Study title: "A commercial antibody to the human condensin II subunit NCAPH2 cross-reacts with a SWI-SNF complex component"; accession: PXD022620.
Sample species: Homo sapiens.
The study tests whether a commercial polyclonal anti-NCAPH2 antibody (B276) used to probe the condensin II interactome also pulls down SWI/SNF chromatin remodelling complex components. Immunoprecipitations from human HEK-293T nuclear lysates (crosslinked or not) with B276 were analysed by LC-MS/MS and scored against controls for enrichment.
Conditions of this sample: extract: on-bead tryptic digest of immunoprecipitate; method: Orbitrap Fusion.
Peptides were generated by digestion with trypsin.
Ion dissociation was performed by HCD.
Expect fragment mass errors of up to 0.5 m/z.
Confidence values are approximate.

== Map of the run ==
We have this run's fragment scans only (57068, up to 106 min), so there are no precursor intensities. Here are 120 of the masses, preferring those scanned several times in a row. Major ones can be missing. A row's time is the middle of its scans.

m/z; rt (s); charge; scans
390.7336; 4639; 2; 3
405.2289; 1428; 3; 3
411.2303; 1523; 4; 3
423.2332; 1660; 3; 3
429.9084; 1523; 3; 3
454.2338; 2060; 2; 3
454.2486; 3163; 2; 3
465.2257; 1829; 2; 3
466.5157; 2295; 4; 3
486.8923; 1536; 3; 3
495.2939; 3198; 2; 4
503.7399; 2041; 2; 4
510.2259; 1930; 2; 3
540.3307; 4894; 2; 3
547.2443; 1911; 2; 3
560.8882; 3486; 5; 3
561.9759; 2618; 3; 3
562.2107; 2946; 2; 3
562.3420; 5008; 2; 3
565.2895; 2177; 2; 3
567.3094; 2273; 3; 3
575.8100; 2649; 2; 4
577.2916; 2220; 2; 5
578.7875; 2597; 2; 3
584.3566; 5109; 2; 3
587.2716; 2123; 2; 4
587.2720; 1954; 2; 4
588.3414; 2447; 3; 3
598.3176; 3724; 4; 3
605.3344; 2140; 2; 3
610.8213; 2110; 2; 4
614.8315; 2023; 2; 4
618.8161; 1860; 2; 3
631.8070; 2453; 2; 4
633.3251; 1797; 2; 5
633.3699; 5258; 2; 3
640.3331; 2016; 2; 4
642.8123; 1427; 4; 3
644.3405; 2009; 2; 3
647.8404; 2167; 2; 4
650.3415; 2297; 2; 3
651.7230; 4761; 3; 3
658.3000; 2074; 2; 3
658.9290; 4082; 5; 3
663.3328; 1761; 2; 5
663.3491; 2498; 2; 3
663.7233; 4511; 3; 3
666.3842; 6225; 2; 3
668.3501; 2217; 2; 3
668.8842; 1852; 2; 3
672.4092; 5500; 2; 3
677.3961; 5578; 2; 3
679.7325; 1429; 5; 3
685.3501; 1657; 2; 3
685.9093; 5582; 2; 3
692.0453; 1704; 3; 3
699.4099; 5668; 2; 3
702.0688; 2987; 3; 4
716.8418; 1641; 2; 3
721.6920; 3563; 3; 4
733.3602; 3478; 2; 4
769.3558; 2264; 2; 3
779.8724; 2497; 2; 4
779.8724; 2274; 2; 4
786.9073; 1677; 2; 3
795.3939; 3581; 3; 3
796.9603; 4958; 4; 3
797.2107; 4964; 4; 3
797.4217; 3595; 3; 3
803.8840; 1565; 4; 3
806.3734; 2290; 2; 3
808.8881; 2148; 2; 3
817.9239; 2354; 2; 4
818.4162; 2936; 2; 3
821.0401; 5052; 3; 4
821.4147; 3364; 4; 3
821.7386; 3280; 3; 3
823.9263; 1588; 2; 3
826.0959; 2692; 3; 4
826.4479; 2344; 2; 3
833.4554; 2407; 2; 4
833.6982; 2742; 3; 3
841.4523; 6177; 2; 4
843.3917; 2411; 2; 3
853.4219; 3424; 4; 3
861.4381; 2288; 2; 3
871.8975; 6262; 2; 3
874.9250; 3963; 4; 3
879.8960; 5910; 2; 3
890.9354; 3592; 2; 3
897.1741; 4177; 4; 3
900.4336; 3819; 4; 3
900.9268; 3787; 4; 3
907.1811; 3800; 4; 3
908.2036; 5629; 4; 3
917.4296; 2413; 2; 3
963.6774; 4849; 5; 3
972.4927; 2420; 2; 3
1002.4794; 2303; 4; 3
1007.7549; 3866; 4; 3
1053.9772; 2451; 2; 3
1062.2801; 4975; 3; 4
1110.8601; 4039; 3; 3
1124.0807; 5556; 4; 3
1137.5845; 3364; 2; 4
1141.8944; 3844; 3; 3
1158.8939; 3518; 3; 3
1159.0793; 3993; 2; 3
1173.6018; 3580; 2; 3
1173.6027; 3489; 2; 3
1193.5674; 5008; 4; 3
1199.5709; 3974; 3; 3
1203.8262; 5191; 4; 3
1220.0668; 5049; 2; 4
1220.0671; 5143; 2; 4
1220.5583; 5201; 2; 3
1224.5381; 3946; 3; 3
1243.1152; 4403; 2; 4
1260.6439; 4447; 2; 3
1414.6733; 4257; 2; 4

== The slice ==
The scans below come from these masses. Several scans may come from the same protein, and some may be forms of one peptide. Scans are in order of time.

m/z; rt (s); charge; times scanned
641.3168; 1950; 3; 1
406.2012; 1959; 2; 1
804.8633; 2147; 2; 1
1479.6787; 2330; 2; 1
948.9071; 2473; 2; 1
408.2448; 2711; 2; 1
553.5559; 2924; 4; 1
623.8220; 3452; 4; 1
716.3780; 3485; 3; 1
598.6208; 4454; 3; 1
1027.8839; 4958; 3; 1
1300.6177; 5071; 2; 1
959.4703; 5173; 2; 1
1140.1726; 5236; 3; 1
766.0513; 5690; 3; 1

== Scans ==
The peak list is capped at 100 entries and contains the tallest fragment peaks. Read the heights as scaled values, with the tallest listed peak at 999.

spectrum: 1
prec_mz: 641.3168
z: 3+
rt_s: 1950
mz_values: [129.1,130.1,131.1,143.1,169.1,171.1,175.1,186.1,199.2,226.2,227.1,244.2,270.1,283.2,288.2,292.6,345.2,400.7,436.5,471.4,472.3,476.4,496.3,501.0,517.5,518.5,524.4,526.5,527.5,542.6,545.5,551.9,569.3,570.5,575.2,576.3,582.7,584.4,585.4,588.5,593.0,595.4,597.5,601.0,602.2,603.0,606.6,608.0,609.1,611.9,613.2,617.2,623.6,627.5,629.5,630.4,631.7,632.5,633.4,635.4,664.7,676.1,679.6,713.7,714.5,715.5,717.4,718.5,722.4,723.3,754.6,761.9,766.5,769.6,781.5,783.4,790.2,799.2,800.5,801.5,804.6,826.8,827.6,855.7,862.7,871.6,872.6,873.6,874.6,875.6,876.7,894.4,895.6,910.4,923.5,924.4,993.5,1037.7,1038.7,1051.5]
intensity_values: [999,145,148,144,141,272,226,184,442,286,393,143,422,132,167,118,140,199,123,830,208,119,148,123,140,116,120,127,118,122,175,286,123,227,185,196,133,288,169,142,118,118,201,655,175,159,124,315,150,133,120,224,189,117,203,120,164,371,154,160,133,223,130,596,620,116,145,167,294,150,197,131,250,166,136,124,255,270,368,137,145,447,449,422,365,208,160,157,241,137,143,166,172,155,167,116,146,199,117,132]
Fragment assignments:
m/z 175.1: y1 +R
m/z 471.4: y4 +PAK
m/z 584.4: y5 +L
m/z 800.5: y7 +SE
m/z 871.6: y8 +A
m/z 501.0: y9++ +E
m/z 601.0: y11++ +PC
m/z 713.7: y13++ +PE
m/z 826.8: y15++ +PE
m/z 862.7: y16++ +A
m/z 608.0: y17+++ +P
m/z 199.2: b2 +TP
m/z 270.1: b3 +A
m/z 496.3: b5 +PE
m/z 722.4: b7 +PE
m/z 1051.5: b10 +PCE
m/z 526.5: b10++
m/z 874.6: b17++
m/z 171.1: a2
m/z 472.3: y4 isotope
m/z 723.3: b7 isotope
m/z 801.5: y7 isotope
Peptide candidates:
1. TPAPEPEPCEASELPAKR (prob. 0.90)
From: Cip1-interacting zinc finger protein (CIZ1, Q9ULV3)

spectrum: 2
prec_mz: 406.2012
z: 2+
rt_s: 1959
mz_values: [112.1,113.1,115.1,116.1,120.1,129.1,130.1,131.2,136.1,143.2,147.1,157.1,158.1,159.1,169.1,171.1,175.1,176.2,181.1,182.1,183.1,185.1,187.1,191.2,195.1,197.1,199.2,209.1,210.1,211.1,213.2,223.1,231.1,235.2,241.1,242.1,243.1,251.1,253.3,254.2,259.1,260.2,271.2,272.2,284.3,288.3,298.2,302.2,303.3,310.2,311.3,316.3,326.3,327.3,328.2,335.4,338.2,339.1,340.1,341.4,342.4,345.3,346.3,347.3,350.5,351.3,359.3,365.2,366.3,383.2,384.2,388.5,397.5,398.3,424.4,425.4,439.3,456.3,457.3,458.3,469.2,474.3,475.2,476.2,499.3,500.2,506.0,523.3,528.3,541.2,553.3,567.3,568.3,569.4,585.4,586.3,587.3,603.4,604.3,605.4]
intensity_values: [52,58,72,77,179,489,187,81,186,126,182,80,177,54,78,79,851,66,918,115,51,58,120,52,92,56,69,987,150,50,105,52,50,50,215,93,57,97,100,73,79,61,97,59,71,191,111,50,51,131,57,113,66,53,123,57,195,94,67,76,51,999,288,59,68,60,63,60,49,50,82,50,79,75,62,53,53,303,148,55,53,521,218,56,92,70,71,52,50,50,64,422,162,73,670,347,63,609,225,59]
Fragment assignments:
m/z 175.1: y1 +R
m/z 288.3: y2 +L
m/z 345.3: y3 +G
m/z 474.3: y4 +E
m/z 603.4: y5 +E
m/z 112.1: b1 +[Gln->pyro-Glu]-Q
m/z 209.1: b2 +P
m/z 338.2: b3 +E
m/z 158.1: y1-NH3
m/z 328.2: y3-NH3
m/z 191.2: b2-H2O
m/z 181.1: a2
m/z 310.2: a3
m/z 475.2: y4 isotope
m/z 604.3: y5 isotope
Peptide candidates:
1. [Gln->pyro-Glu]-QPEEGLR (prob. 0.99)
From: Condensin-2 complex subunit G2 (NCAPG2, Q86XI2)

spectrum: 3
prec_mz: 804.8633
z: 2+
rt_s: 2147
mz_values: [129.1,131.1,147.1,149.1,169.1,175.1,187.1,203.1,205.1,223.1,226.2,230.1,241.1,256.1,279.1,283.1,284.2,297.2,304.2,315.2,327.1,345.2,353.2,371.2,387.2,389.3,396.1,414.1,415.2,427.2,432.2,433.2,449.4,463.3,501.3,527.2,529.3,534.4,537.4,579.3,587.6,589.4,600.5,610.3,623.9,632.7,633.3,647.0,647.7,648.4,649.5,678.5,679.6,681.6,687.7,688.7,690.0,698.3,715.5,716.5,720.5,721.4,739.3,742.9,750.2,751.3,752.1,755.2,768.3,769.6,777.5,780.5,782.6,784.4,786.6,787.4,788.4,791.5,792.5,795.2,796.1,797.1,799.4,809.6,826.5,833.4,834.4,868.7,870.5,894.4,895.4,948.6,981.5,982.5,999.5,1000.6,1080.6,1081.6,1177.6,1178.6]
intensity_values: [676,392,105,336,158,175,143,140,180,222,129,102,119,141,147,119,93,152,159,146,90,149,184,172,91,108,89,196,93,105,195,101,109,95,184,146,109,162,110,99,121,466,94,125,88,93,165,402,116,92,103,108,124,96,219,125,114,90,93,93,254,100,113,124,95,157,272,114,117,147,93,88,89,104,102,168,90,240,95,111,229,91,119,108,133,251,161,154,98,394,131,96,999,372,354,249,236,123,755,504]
Fragment assignments:
m/z 175.1: y1 +R
m/z 304.2: y2 +E
m/z 534.4: y4 +TE
m/z 633.3: y5 +V
m/z 720.5: y6 +S
m/z 791.5: y7 +A
m/z 894.4: y8 +C
m/z 981.5: y9 +S
m/z 1080.6: y10 +V
m/z 1177.6: y11 +P
m/z 589.4: y11++
m/z 769.6: y15++
m/z 129.1: b2 +AG
m/z 230.1: b3 +T
m/z 345.2: b4 +D
m/z 432.2: b5 +S
m/z 529.3: b6 +P
m/z 715.5: b8 +VS
m/z 327.1: b4-H2O
m/z 414.1: b5-H2O
m/z 610.3: b7-H2O
m/z 501.3: a6
m/z 796.1: precursor-H2O++
m/z 721.4: y6 isotope
m/z 792.5: y7 isotope
m/z 895.4: y8 isotope
m/z 982.5: y9 isotope
m/z 1081.6: y10 isotope
m/z 1178.6: y11 isotope
Peptide candidates:
1. AGTDSPVSCASVTEER (prob. 0.90)
From: Cell division cycle-associated protein 2 (CDCA2, Q69YH5)

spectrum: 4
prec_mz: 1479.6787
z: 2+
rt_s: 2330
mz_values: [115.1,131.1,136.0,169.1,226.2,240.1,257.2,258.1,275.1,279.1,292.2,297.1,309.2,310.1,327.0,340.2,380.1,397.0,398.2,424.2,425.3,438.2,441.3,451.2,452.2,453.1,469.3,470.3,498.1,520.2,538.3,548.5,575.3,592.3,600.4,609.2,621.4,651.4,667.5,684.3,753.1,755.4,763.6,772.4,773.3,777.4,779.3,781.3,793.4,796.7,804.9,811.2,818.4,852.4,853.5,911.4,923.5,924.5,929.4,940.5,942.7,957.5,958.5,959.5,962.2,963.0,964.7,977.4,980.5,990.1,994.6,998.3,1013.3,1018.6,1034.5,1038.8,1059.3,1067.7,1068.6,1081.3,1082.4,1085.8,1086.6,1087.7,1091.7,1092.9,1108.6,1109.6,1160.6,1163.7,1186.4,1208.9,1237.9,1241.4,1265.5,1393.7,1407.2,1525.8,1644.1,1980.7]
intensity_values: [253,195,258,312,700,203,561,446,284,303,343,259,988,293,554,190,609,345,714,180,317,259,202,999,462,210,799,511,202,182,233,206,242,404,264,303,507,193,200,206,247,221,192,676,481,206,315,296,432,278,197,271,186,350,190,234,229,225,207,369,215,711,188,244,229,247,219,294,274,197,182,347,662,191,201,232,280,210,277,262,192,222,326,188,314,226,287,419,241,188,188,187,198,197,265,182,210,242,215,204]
Fragment assignments:
m/z 275.1: y2 +QQ
m/z 438.2: y3 +Y
m/z 609.2: y5 +GN
m/z 772.4: y6 +Y
m/z 957.5: y8 +GQ
m/z 990.1: y16++
m/z 169.1: b2 +AP
m/z 297.1: b3 +Q
m/z 398.2: b4 +T
m/z 469.3: b5 +A
m/z 852.4: b9
m/z 980.5: b10 +Q
m/z 1108.6: b11 +Q
m/z 257.2: y2-H2O
m/z 755.4: y6-NH3
m/z 279.1: b3-H2O
m/z 451.2: b5-H2O
m/z 441.3: a5
m/z 538.3: a6
m/z 136.0: imm(Y)
m/z 853.5: b9 isotope
m/z 958.5: y8 isotope
Peptide candidates:
1. APQTAPSAQQQRPYGYEQGQYGNYQQ (prob. 0.98)
From: Calcium-responsive transactivator (SS18L1, O75177)

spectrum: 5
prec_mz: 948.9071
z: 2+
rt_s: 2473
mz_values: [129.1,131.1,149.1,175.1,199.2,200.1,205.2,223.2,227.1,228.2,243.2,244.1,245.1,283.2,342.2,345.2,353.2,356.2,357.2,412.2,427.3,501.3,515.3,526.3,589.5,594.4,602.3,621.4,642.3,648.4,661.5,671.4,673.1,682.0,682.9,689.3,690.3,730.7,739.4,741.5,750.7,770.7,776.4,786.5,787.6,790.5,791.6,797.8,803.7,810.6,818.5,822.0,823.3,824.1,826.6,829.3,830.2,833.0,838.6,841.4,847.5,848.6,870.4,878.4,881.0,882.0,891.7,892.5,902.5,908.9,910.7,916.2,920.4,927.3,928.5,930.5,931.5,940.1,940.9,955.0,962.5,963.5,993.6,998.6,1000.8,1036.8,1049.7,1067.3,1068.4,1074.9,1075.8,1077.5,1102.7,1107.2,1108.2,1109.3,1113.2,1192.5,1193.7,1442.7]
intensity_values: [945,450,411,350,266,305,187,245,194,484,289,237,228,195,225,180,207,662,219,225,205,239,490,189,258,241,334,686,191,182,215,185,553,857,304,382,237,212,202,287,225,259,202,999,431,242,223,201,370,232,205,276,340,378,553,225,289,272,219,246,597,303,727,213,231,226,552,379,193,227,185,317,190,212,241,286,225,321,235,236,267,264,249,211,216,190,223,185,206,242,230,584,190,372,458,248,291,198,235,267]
Fragment assignments:
m/z 175.1: y1 +R
m/z 515.3: y4 +PQD
m/z 602.3: y5 +S
m/z 689.3: y6 +S
m/z 790.5: y7 +T
m/z 847.5: y8 +G
m/z 962.5: y9 +D
m/z 1077.5: y10 +D
m/z 1192.5: y11 +D
m/z 1442.7: y13 +CF
m/z 228.2: b2 +LN
m/z 356.2: b3 +Q
m/z 200.1: a2
m/z 427.3: a4
m/z 940.1: precursor-H2O++
m/z 357.2: b3 isotope
m/z 848.6: y8 isotope
Peptide candidates:
1. LNQVCFDDDGTSSPQDR (prob. 0.90)
From: Nuclear pore complex protein Nup93 (NUP93, Q8N1F7)

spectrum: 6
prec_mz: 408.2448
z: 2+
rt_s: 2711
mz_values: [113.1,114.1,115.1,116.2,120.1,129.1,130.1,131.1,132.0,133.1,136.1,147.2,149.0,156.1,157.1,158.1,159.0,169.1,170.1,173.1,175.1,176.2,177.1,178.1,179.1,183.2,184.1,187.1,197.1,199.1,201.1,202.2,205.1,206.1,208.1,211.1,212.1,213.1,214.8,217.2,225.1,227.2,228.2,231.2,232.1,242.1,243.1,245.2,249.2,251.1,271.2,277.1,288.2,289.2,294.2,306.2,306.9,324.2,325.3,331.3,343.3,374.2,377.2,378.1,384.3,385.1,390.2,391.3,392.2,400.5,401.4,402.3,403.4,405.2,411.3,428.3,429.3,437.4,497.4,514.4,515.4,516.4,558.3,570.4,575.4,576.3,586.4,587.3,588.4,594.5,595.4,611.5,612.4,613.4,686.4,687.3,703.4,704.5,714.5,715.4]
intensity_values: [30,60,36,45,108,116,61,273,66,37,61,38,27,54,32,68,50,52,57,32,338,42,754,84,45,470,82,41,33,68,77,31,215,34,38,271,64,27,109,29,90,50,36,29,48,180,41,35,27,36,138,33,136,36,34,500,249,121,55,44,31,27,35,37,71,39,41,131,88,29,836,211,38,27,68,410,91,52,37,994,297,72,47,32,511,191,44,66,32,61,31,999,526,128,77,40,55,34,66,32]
Fragment assignments:
m/z 175.1: y1 +R
m/z 288.2: y2 +L
m/z 401.4: y3 +L
m/z 514.4: y4 +L
m/z 611.5: y5 +P
m/z 306.2: y5++
m/z 714.5: y6 +C
m/z 205.1: b2 +TC
m/z 158.1: y1-NH3
m/z 271.2: y2-NH3
m/z 384.3: y3-NH3
m/z 497.4: y4-NH3
m/z 187.1: b2-H2O
m/z 177.1: a2
m/z 402.3: y3 isotope
m/z 515.4: y4 isotope
m/z 612.4: y5 isotope
m/z 715.4: y6 isotope
Peptide candidates:
1. TCPLLLR (prob. 0.90)
From: Histone deacetylase complex subunit SAP18 (SAP18, O00422)

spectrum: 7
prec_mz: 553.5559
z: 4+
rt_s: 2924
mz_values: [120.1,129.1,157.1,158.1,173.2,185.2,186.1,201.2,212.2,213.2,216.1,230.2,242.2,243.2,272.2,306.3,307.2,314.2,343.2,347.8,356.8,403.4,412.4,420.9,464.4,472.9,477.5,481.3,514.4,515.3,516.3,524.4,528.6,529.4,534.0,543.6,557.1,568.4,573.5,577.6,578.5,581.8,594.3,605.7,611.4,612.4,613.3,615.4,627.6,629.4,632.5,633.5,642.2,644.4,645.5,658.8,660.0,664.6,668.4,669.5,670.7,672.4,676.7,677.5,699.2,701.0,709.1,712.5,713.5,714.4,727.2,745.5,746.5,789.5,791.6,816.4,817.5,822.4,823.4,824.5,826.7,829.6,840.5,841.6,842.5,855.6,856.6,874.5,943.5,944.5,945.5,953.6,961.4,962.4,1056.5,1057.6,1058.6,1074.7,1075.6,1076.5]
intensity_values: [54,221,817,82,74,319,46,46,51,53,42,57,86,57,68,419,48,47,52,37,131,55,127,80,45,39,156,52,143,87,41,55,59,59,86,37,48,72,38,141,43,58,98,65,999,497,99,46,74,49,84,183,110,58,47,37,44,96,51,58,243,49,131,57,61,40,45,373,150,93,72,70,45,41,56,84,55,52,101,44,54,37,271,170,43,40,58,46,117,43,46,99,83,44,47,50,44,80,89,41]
Fragment assignments:
m/z 272.2: y2 +PR
m/z 514.4: y5 +GGK
m/z 611.4: y6 +P
m/z 306.3: y6++
m/z 712.5: y7 +T
m/z 356.8: y7++
m/z 840.5: y8 +Q
m/z 420.9: y8++
m/z 953.6: y9 +L
m/z 477.5: y9++
m/z 534.0: y10++ +L
m/z 577.6: y11++ +S
m/z 642.2: y12++ +E
m/z 855.6: y16++
m/z 676.7: y19+++ +ETS
m/z 185.2: b2 +AL
m/z 314.2: b3 +E
m/z 816.4: b8
m/z 823.4: y8-NH3
m/z 157.1: y1-H2O or a2
m/z 612.4: y6 isotope
m/z 713.5: y7 isotope
m/z 817.5: b8 isotope
m/z 824.5: y8-NH3 isotope
m/z 841.6: y8 isotope
Peptide candidates:
1. ALETSKADLESLLQTPGGKPR (prob. 0.99)
From: Condensin-2 complex subunit G2 (NCAPG2, Q86XI2)

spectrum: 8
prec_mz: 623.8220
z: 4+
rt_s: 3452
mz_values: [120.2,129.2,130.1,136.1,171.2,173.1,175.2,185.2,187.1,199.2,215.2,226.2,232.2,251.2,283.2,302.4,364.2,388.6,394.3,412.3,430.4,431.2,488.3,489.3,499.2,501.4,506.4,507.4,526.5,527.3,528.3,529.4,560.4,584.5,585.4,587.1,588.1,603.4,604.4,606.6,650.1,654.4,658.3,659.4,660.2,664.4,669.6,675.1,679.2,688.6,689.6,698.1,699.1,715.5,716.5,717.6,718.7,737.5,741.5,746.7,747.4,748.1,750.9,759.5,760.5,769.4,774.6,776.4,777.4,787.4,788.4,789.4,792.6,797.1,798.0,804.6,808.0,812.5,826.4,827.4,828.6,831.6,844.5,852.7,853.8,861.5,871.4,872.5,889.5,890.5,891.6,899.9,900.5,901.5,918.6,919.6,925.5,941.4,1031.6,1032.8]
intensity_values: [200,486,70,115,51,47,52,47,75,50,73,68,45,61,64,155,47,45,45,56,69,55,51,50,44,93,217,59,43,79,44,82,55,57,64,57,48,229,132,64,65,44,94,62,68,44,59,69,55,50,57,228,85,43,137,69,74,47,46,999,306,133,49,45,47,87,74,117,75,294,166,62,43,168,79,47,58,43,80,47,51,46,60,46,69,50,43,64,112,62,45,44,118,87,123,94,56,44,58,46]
Fragment assignments:
m/z 175.2: y1 +R
m/z 506.4: y4 +PFS
m/z 603.4: y5 +P
m/z 302.4: y5++
m/z 716.5: y6 +L
m/z 918.6: y8 +SD
m/z 1031.6: y9 +L
m/z 698.1: y12++ +PEH
m/z 746.7: y13++ +P
m/z 797.1: y14++ +T
m/z 529.4: b5
m/z 658.3: b6 +E
m/z 787.4: b7 +E
m/z 900.5: b8 +L
m/z 412.3: b4-H2O
m/z 769.4: b7-H2O
m/z 501.4: b9++ or a5
m/z 120.2: imm(F)
m/z 507.4: y4 isotope
m/z 717.6: y6 isotope
m/z 788.4: b7 isotope
m/z 1032.8: y9 isotope
Peptide candidates:
1. KVSDVEELTPPEHLSDLPPFSR (prob. 0.99)
From: Condensin-2 complex subunit G2 (NCAPG2, Q86XI2)

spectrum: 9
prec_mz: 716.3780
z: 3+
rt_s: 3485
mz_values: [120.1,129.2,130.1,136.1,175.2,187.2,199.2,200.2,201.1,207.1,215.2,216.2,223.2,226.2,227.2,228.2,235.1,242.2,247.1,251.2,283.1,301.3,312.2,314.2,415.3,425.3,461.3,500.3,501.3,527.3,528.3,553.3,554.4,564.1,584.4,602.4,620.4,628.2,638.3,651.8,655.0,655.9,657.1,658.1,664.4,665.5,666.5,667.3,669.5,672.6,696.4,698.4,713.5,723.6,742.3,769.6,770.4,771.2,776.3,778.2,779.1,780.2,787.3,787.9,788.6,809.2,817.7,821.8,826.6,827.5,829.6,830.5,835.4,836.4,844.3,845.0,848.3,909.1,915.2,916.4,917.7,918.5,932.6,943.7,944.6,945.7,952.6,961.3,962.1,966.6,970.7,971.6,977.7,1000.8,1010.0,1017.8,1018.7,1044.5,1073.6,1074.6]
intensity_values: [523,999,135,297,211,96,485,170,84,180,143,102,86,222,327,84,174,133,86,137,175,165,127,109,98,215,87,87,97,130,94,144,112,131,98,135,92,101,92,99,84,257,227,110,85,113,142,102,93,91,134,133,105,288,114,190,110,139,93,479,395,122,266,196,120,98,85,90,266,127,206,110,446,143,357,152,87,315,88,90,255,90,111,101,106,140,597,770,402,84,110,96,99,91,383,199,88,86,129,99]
Fragment assignments:
m/z 175.2: y1 +R
m/z 312.2: y2 +H
m/z 425.3: y3 +L
m/z 553.3: y4 +K
m/z 666.5: y5 +L
m/z 829.6: y6 +Y
m/z 944.6: y7 +D
m/z 1073.6: y8 +E
m/z 723.6: y11++ +DQE
m/z 844.3: y13++ +IQ
m/z 917.7: y14++ +F
m/z 961.3: y15++ +S
m/z 1017.8: y16++ +L
m/z 227.2: b2 +IL
m/z 314.2: b3 +S
m/z 461.3: b4 +F
m/z 199.2: a2
m/z 120.1: imm(F)
m/z 136.1: imm(Y)
m/z 830.5: y6 isotope
Peptide candidates:
1. ILSFIQDQEEDYLKLHR (prob. 0.99)
From: Condensin-2 complex subunit G2 (NCAPG2, Q86XI2)

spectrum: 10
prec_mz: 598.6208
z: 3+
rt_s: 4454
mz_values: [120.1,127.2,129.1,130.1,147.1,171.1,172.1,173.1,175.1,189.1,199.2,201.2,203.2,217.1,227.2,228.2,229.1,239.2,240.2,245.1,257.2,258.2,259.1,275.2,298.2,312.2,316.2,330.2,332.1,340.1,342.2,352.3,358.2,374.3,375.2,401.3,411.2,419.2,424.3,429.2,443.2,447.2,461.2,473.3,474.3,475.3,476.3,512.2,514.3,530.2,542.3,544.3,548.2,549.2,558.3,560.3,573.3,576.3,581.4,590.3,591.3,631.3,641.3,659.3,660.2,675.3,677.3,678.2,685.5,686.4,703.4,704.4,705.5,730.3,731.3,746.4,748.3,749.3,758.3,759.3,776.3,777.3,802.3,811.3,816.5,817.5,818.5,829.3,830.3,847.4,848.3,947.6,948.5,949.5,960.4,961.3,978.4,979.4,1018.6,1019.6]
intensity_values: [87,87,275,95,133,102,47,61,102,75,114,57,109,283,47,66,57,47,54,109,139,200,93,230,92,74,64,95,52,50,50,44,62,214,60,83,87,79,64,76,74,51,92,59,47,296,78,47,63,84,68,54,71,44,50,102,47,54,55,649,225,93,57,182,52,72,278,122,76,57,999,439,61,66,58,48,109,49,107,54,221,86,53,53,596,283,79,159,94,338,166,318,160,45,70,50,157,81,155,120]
Fragment assignments:
m/z 147.1: y1 +K
m/z 275.2: y2 +Q
m/z 374.3: y3 +V
m/z 475.3: y4 +T
m/z 590.3: y5 +D
m/z 703.4: y6 +L
m/z 816.5: y7 +L
m/z 947.6: y8 +M
m/z 1018.6: y9 +A
m/z 217.1: b2 +TD
m/z 419.2: b4 +SD
m/z 548.2: b5 +E
m/z 677.3: b6 +E
m/z 776.3: b7 +V
m/z 847.4: b8 +A
m/z 424.3: b8++
m/z 978.4: b9 +M
m/z 129.1: y1-H2O
m/z 257.2: y2-H2O
m/z 258.2: y2-NH3
m/z 573.3: y5-NH3
m/z 199.2: b2-H2O
m/z 401.3: b4-H2O
m/z 530.2: b5-H2O
m/z 659.3: b6-H2O
m/z 758.3: b7-H2O
m/z 829.3: b8-H2O
m/z 960.4: b9-H2O
m/z 189.1: a2
m/z 748.3: a7
m/z 375.2: y3 isotope
m/z 476.3: y4 isotope
m/z 591.3: y5 isotope
m/z 660.2: b6-H2O isotope
m/z 678.2: b6 isotope
m/z 704.4: y6 isotope
m/z 759.3: b7-H2O isotope
m/z 777.3: b7 isotope
m/z 817.5: y7 isotope
m/z 830.3: b8-H2O isotope
m/z 848.3: b8 isotope
m/z 948.5: y8 isotope
m/z 961.3: b9-H2O isotope
m/z 979.4: b9 isotope
m/z 1019.6: y9 isotope
Peptide candidates:
1. TDSDEEVAMLLDTVQK (prob. 0.99)
From: Condensin-2 complex subunit G2 (NCAPG2, Q86XI2)

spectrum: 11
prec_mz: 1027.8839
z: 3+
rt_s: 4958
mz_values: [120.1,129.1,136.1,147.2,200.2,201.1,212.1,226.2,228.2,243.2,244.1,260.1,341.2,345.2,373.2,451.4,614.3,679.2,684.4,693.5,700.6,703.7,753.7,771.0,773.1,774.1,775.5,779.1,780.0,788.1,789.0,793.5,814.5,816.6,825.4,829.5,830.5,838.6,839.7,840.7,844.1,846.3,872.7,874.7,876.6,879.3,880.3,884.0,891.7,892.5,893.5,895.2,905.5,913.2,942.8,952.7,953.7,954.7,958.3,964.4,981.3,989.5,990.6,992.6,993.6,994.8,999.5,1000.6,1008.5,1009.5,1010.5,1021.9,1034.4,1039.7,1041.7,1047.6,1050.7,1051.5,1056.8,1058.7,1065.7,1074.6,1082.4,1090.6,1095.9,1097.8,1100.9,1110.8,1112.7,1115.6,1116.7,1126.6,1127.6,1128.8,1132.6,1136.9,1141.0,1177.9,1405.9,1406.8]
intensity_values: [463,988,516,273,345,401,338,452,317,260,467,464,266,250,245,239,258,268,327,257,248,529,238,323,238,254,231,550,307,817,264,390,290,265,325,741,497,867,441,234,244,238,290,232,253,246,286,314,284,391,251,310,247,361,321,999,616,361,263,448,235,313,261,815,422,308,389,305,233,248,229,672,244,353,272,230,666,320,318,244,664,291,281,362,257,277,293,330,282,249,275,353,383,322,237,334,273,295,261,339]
Fragment assignments:
m/z 147.2: y1 +K
m/z 260.1: y2 +L
m/z 614.3: y5 +LLQ
m/z 952.7: y8 +PQI
m/z 1065.7: y9 +L
m/z 1406.8: y12 +PEN[Deamidated]
m/z 829.5: b7
m/z 992.6: b8 +Y
m/z 788.1: b13++
m/z 838.6: b14++ +T
m/z 129.1: y1-H2O
m/z 243.2: y2-NH3
m/z 201.1: a2
m/z 1021.9: precursor-H2O+++
m/z 136.1: imm(Y)
m/z 830.5: b7 isotope
m/z 953.7: y8 isotope
m/z 993.6: b8 isotope
Peptide candidates:
1. DLDELSRYPEDKITPEN[Deamidated]LPQILLQLK (prob. 0.15)
2. DLDELSR[Deamidated]YPEDKITPENLPQILLQLK (prob. 0.10)
From: Matrin-3 (MATR3, P43243), if the peptide is right

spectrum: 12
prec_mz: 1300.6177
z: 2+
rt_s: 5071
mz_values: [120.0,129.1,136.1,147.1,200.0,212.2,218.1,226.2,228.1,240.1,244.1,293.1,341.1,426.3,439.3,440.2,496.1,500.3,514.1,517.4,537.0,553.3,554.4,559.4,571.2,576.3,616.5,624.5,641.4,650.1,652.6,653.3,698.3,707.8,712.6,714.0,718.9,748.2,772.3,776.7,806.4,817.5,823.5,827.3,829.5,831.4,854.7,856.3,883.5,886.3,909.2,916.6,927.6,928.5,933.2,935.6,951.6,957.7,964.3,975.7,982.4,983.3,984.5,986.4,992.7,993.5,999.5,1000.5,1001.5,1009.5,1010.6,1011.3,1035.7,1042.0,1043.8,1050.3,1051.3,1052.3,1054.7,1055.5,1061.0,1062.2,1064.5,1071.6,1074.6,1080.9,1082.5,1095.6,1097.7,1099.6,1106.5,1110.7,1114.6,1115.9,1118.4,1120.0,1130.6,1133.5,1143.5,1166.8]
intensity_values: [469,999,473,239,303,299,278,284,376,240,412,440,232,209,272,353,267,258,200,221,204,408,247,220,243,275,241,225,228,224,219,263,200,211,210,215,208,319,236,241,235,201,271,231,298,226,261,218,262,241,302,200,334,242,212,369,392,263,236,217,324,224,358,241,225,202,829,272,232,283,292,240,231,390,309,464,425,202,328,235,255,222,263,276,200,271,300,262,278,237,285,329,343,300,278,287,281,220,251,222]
Fragment assignments: nothing assigned
Peptide candidates: unknown

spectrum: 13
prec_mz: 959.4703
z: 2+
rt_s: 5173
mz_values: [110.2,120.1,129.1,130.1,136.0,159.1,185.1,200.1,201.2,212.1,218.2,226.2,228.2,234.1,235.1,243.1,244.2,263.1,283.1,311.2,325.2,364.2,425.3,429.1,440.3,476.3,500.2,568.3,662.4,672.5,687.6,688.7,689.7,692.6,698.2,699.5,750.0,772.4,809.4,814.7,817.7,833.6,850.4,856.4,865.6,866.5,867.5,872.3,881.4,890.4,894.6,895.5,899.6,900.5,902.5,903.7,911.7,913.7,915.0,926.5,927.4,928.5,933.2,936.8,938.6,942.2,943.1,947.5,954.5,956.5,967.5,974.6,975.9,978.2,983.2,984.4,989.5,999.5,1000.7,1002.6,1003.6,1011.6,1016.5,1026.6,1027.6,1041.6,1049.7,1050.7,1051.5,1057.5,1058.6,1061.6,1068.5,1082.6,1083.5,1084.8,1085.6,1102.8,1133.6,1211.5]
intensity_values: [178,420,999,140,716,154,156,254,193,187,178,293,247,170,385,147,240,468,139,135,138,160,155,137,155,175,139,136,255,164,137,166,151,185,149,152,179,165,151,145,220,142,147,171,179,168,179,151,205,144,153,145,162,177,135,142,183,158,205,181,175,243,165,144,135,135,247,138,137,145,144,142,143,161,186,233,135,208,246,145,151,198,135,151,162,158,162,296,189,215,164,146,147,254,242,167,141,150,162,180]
Fragment assignments:
m/z 234.1: y2 +SK
m/z 476.3: y4 +LE
m/z 662.4: y5 +W
m/z 809.4: y6 +F
m/z 967.5: y8 +TG
m/z 1082.6: y9 +D
m/z 1211.5: y10 +E
m/z 263.1: b2 +VY
m/z 129.1: y1-H2O
m/z 235.1: a2
m/z 120.1: imm(F)
m/z 136.0: imm(Y)
m/z 159.1: imm(W)
Peptide candidates:
1. VYLSMLEDTGFWLESK (prob. 0.99)
From: Condensin-2 complex subunit G2 (NCAPG2, Q86XI2)

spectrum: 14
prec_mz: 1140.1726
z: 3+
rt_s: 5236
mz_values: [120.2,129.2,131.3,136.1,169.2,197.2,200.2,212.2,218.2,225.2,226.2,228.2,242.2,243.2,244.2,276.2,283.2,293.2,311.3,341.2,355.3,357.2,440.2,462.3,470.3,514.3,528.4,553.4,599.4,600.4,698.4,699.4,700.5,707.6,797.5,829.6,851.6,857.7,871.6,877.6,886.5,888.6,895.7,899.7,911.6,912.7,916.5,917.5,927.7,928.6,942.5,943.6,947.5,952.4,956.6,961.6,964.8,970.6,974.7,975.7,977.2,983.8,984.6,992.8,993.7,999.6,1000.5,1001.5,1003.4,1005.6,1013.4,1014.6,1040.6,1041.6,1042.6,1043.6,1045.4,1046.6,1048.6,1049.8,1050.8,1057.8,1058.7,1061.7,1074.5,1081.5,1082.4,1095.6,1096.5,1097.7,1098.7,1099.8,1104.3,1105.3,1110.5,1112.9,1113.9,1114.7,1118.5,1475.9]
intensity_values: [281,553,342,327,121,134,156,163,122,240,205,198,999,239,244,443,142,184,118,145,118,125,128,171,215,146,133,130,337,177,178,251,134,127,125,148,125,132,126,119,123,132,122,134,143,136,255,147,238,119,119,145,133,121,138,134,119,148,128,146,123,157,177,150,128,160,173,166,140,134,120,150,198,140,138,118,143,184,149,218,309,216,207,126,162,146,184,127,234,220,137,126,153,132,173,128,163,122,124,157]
Fragment assignments:
m/z 276.2: y2 +TR
m/z 462.3: y4 +AD
m/z 599.4: y5 +H
m/z 698.4: y6 +V
m/z 829.6: y7 +M
m/z 916.5: y8 +S
m/z 1045.4: y9 +E
m/z 1040.6: y17++
m/z 242.2: b2 +LQ
m/z 355.3: b3 +I
m/z 470.3: b4 +D
m/z 797.5: b7 +PVM
m/z 225.2: b2-NH3
m/z 136.1: imm(Y)
m/z 600.4: y5 isotope
m/z 917.5: y8 isotope
Peptide candidates:
1. LQIDPVMAETLQMSQ[Deamidated]DYYDMESMVHADTR (prob. 0.60)
2. LQIDPVMAETLQ[Deamidated]MSQDYYDMESMVHADTR (prob. 0.20)
3. LQIDPVMAETLQMSQDYYDMESMVHADTR as its M+1 isotope (prob. 0.05)
From: Zinc finger CCCH domain-containing protein 14 (ZC3H14, Q6PJT7)

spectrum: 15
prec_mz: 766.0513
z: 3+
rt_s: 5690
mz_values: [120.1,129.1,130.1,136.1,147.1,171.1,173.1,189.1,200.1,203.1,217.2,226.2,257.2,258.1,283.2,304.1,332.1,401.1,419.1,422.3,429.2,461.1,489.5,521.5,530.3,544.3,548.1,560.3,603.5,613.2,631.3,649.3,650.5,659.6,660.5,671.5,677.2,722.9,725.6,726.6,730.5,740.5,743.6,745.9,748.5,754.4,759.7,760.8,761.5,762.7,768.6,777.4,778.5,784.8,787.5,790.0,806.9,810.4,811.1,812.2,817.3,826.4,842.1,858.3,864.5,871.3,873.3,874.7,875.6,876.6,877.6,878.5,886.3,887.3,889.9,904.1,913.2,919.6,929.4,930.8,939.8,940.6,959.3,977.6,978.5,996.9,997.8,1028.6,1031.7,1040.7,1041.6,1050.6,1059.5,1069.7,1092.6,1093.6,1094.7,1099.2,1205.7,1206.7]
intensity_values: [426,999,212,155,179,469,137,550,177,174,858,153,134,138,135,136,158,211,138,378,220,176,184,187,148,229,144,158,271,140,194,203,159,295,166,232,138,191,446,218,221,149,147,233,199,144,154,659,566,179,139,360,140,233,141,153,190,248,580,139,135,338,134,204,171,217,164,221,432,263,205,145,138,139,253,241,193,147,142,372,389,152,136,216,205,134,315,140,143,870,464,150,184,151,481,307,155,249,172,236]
Against scan 10, this peptide measures about 502.29 Da heavier. Shared peaks include scan 10's b2, b4, b6 and y1. Moved by the same mass: that scan's y2 to 777.4 (y6 here), y3 to 876.6 (y7 here), y4 to 977.6 (y8 here), y5 to 1092.6 (y9 here), y6 to 1205.7 (y10 here).
Fragment assignments:
m/z 147.1: y1 +K
m/z 422.3: y3 +FQ
m/z 649.3: y5 +KV
m/z 777.4: y6 +Q
m/z 876.6: y7 +V
m/z 977.6: y8 +T
m/z 1092.6: y9 +D
m/z 1205.7: y10 +L
m/z 603.5: y10++
m/z 725.6: y12++ +ML
m/z 810.4: y14++ +VA
m/z 939.8: y16++ +EE
m/z 1040.7: y18++ +SD
m/z 217.2: b2 +TD
m/z 304.1: b3 +S
m/z 419.1: b4 +D
m/z 677.2: b6 +EE
m/z 129.1: y1-H2O
m/z 257.2: y2-H2O
m/z 258.1: y2-NH3
m/z 401.1: b4-H2O
m/z 189.1: a2
m/z 120.1: imm(F)
m/z 778.5: y6 isotope
m/z 1093.6: y9 isotope
Peptide candidates:
1. TDSDEEVAMLLDTVQKVFQK (prob. 0.99)
From: Condensin-2 complex subunit G2 (NCAPG2, Q86XI2)

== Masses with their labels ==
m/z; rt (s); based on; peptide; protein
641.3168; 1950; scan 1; TPAPEPEPCEASELPAKR; CIZ1
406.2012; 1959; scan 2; [Gln->pyro-Glu]-QPEEGLR; NCAPG2
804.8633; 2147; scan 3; AGTDSPVSCASVTEER; CDCA2
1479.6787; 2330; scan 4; APQTAPSAQQQRPYGYEQGQYGNYQQ; SS18L1
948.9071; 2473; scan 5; LNQVCFDDDGTSSPQDR; NUP93
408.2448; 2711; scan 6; TCPLLLR; SAP18
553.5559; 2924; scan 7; ALETSKADLESLLQTPGGKPR; NCAPG2
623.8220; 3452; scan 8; KVSDVEELTPPEHLSDLPPFSR; NCAPG2
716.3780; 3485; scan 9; ILSFIQDQEEDYLKLHR; NCAPG2
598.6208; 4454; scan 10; TDSDEEVAMLLDTVQK; NCAPG2
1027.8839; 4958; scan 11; DLDELSRYPEDKITPEN[Deamidated]LPQILLQLK (only a guess); MATR3, if the peptide is right
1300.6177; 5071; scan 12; unknown; -
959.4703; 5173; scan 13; VYLSMLEDTGFWLESK; NCAPG2
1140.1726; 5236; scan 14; LQIDPVMAETLQMSQ[Deamidated]DYYDMESMVHADTR (modification uncertain); ZC3H14
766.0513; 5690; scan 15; TDSDEEVAMLLDTVQKVFQK; NCAPG2

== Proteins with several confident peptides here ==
- Scans 2, 7, 8, 9, 10, 13 and 15: 7 peptides of Condensin-2 complex subunit G2 (NCAPG2, Q86XI2). These scans cover residues 791-811, 842-874, 941-960, 972-978 and 1025-1046 of its 1143 residues.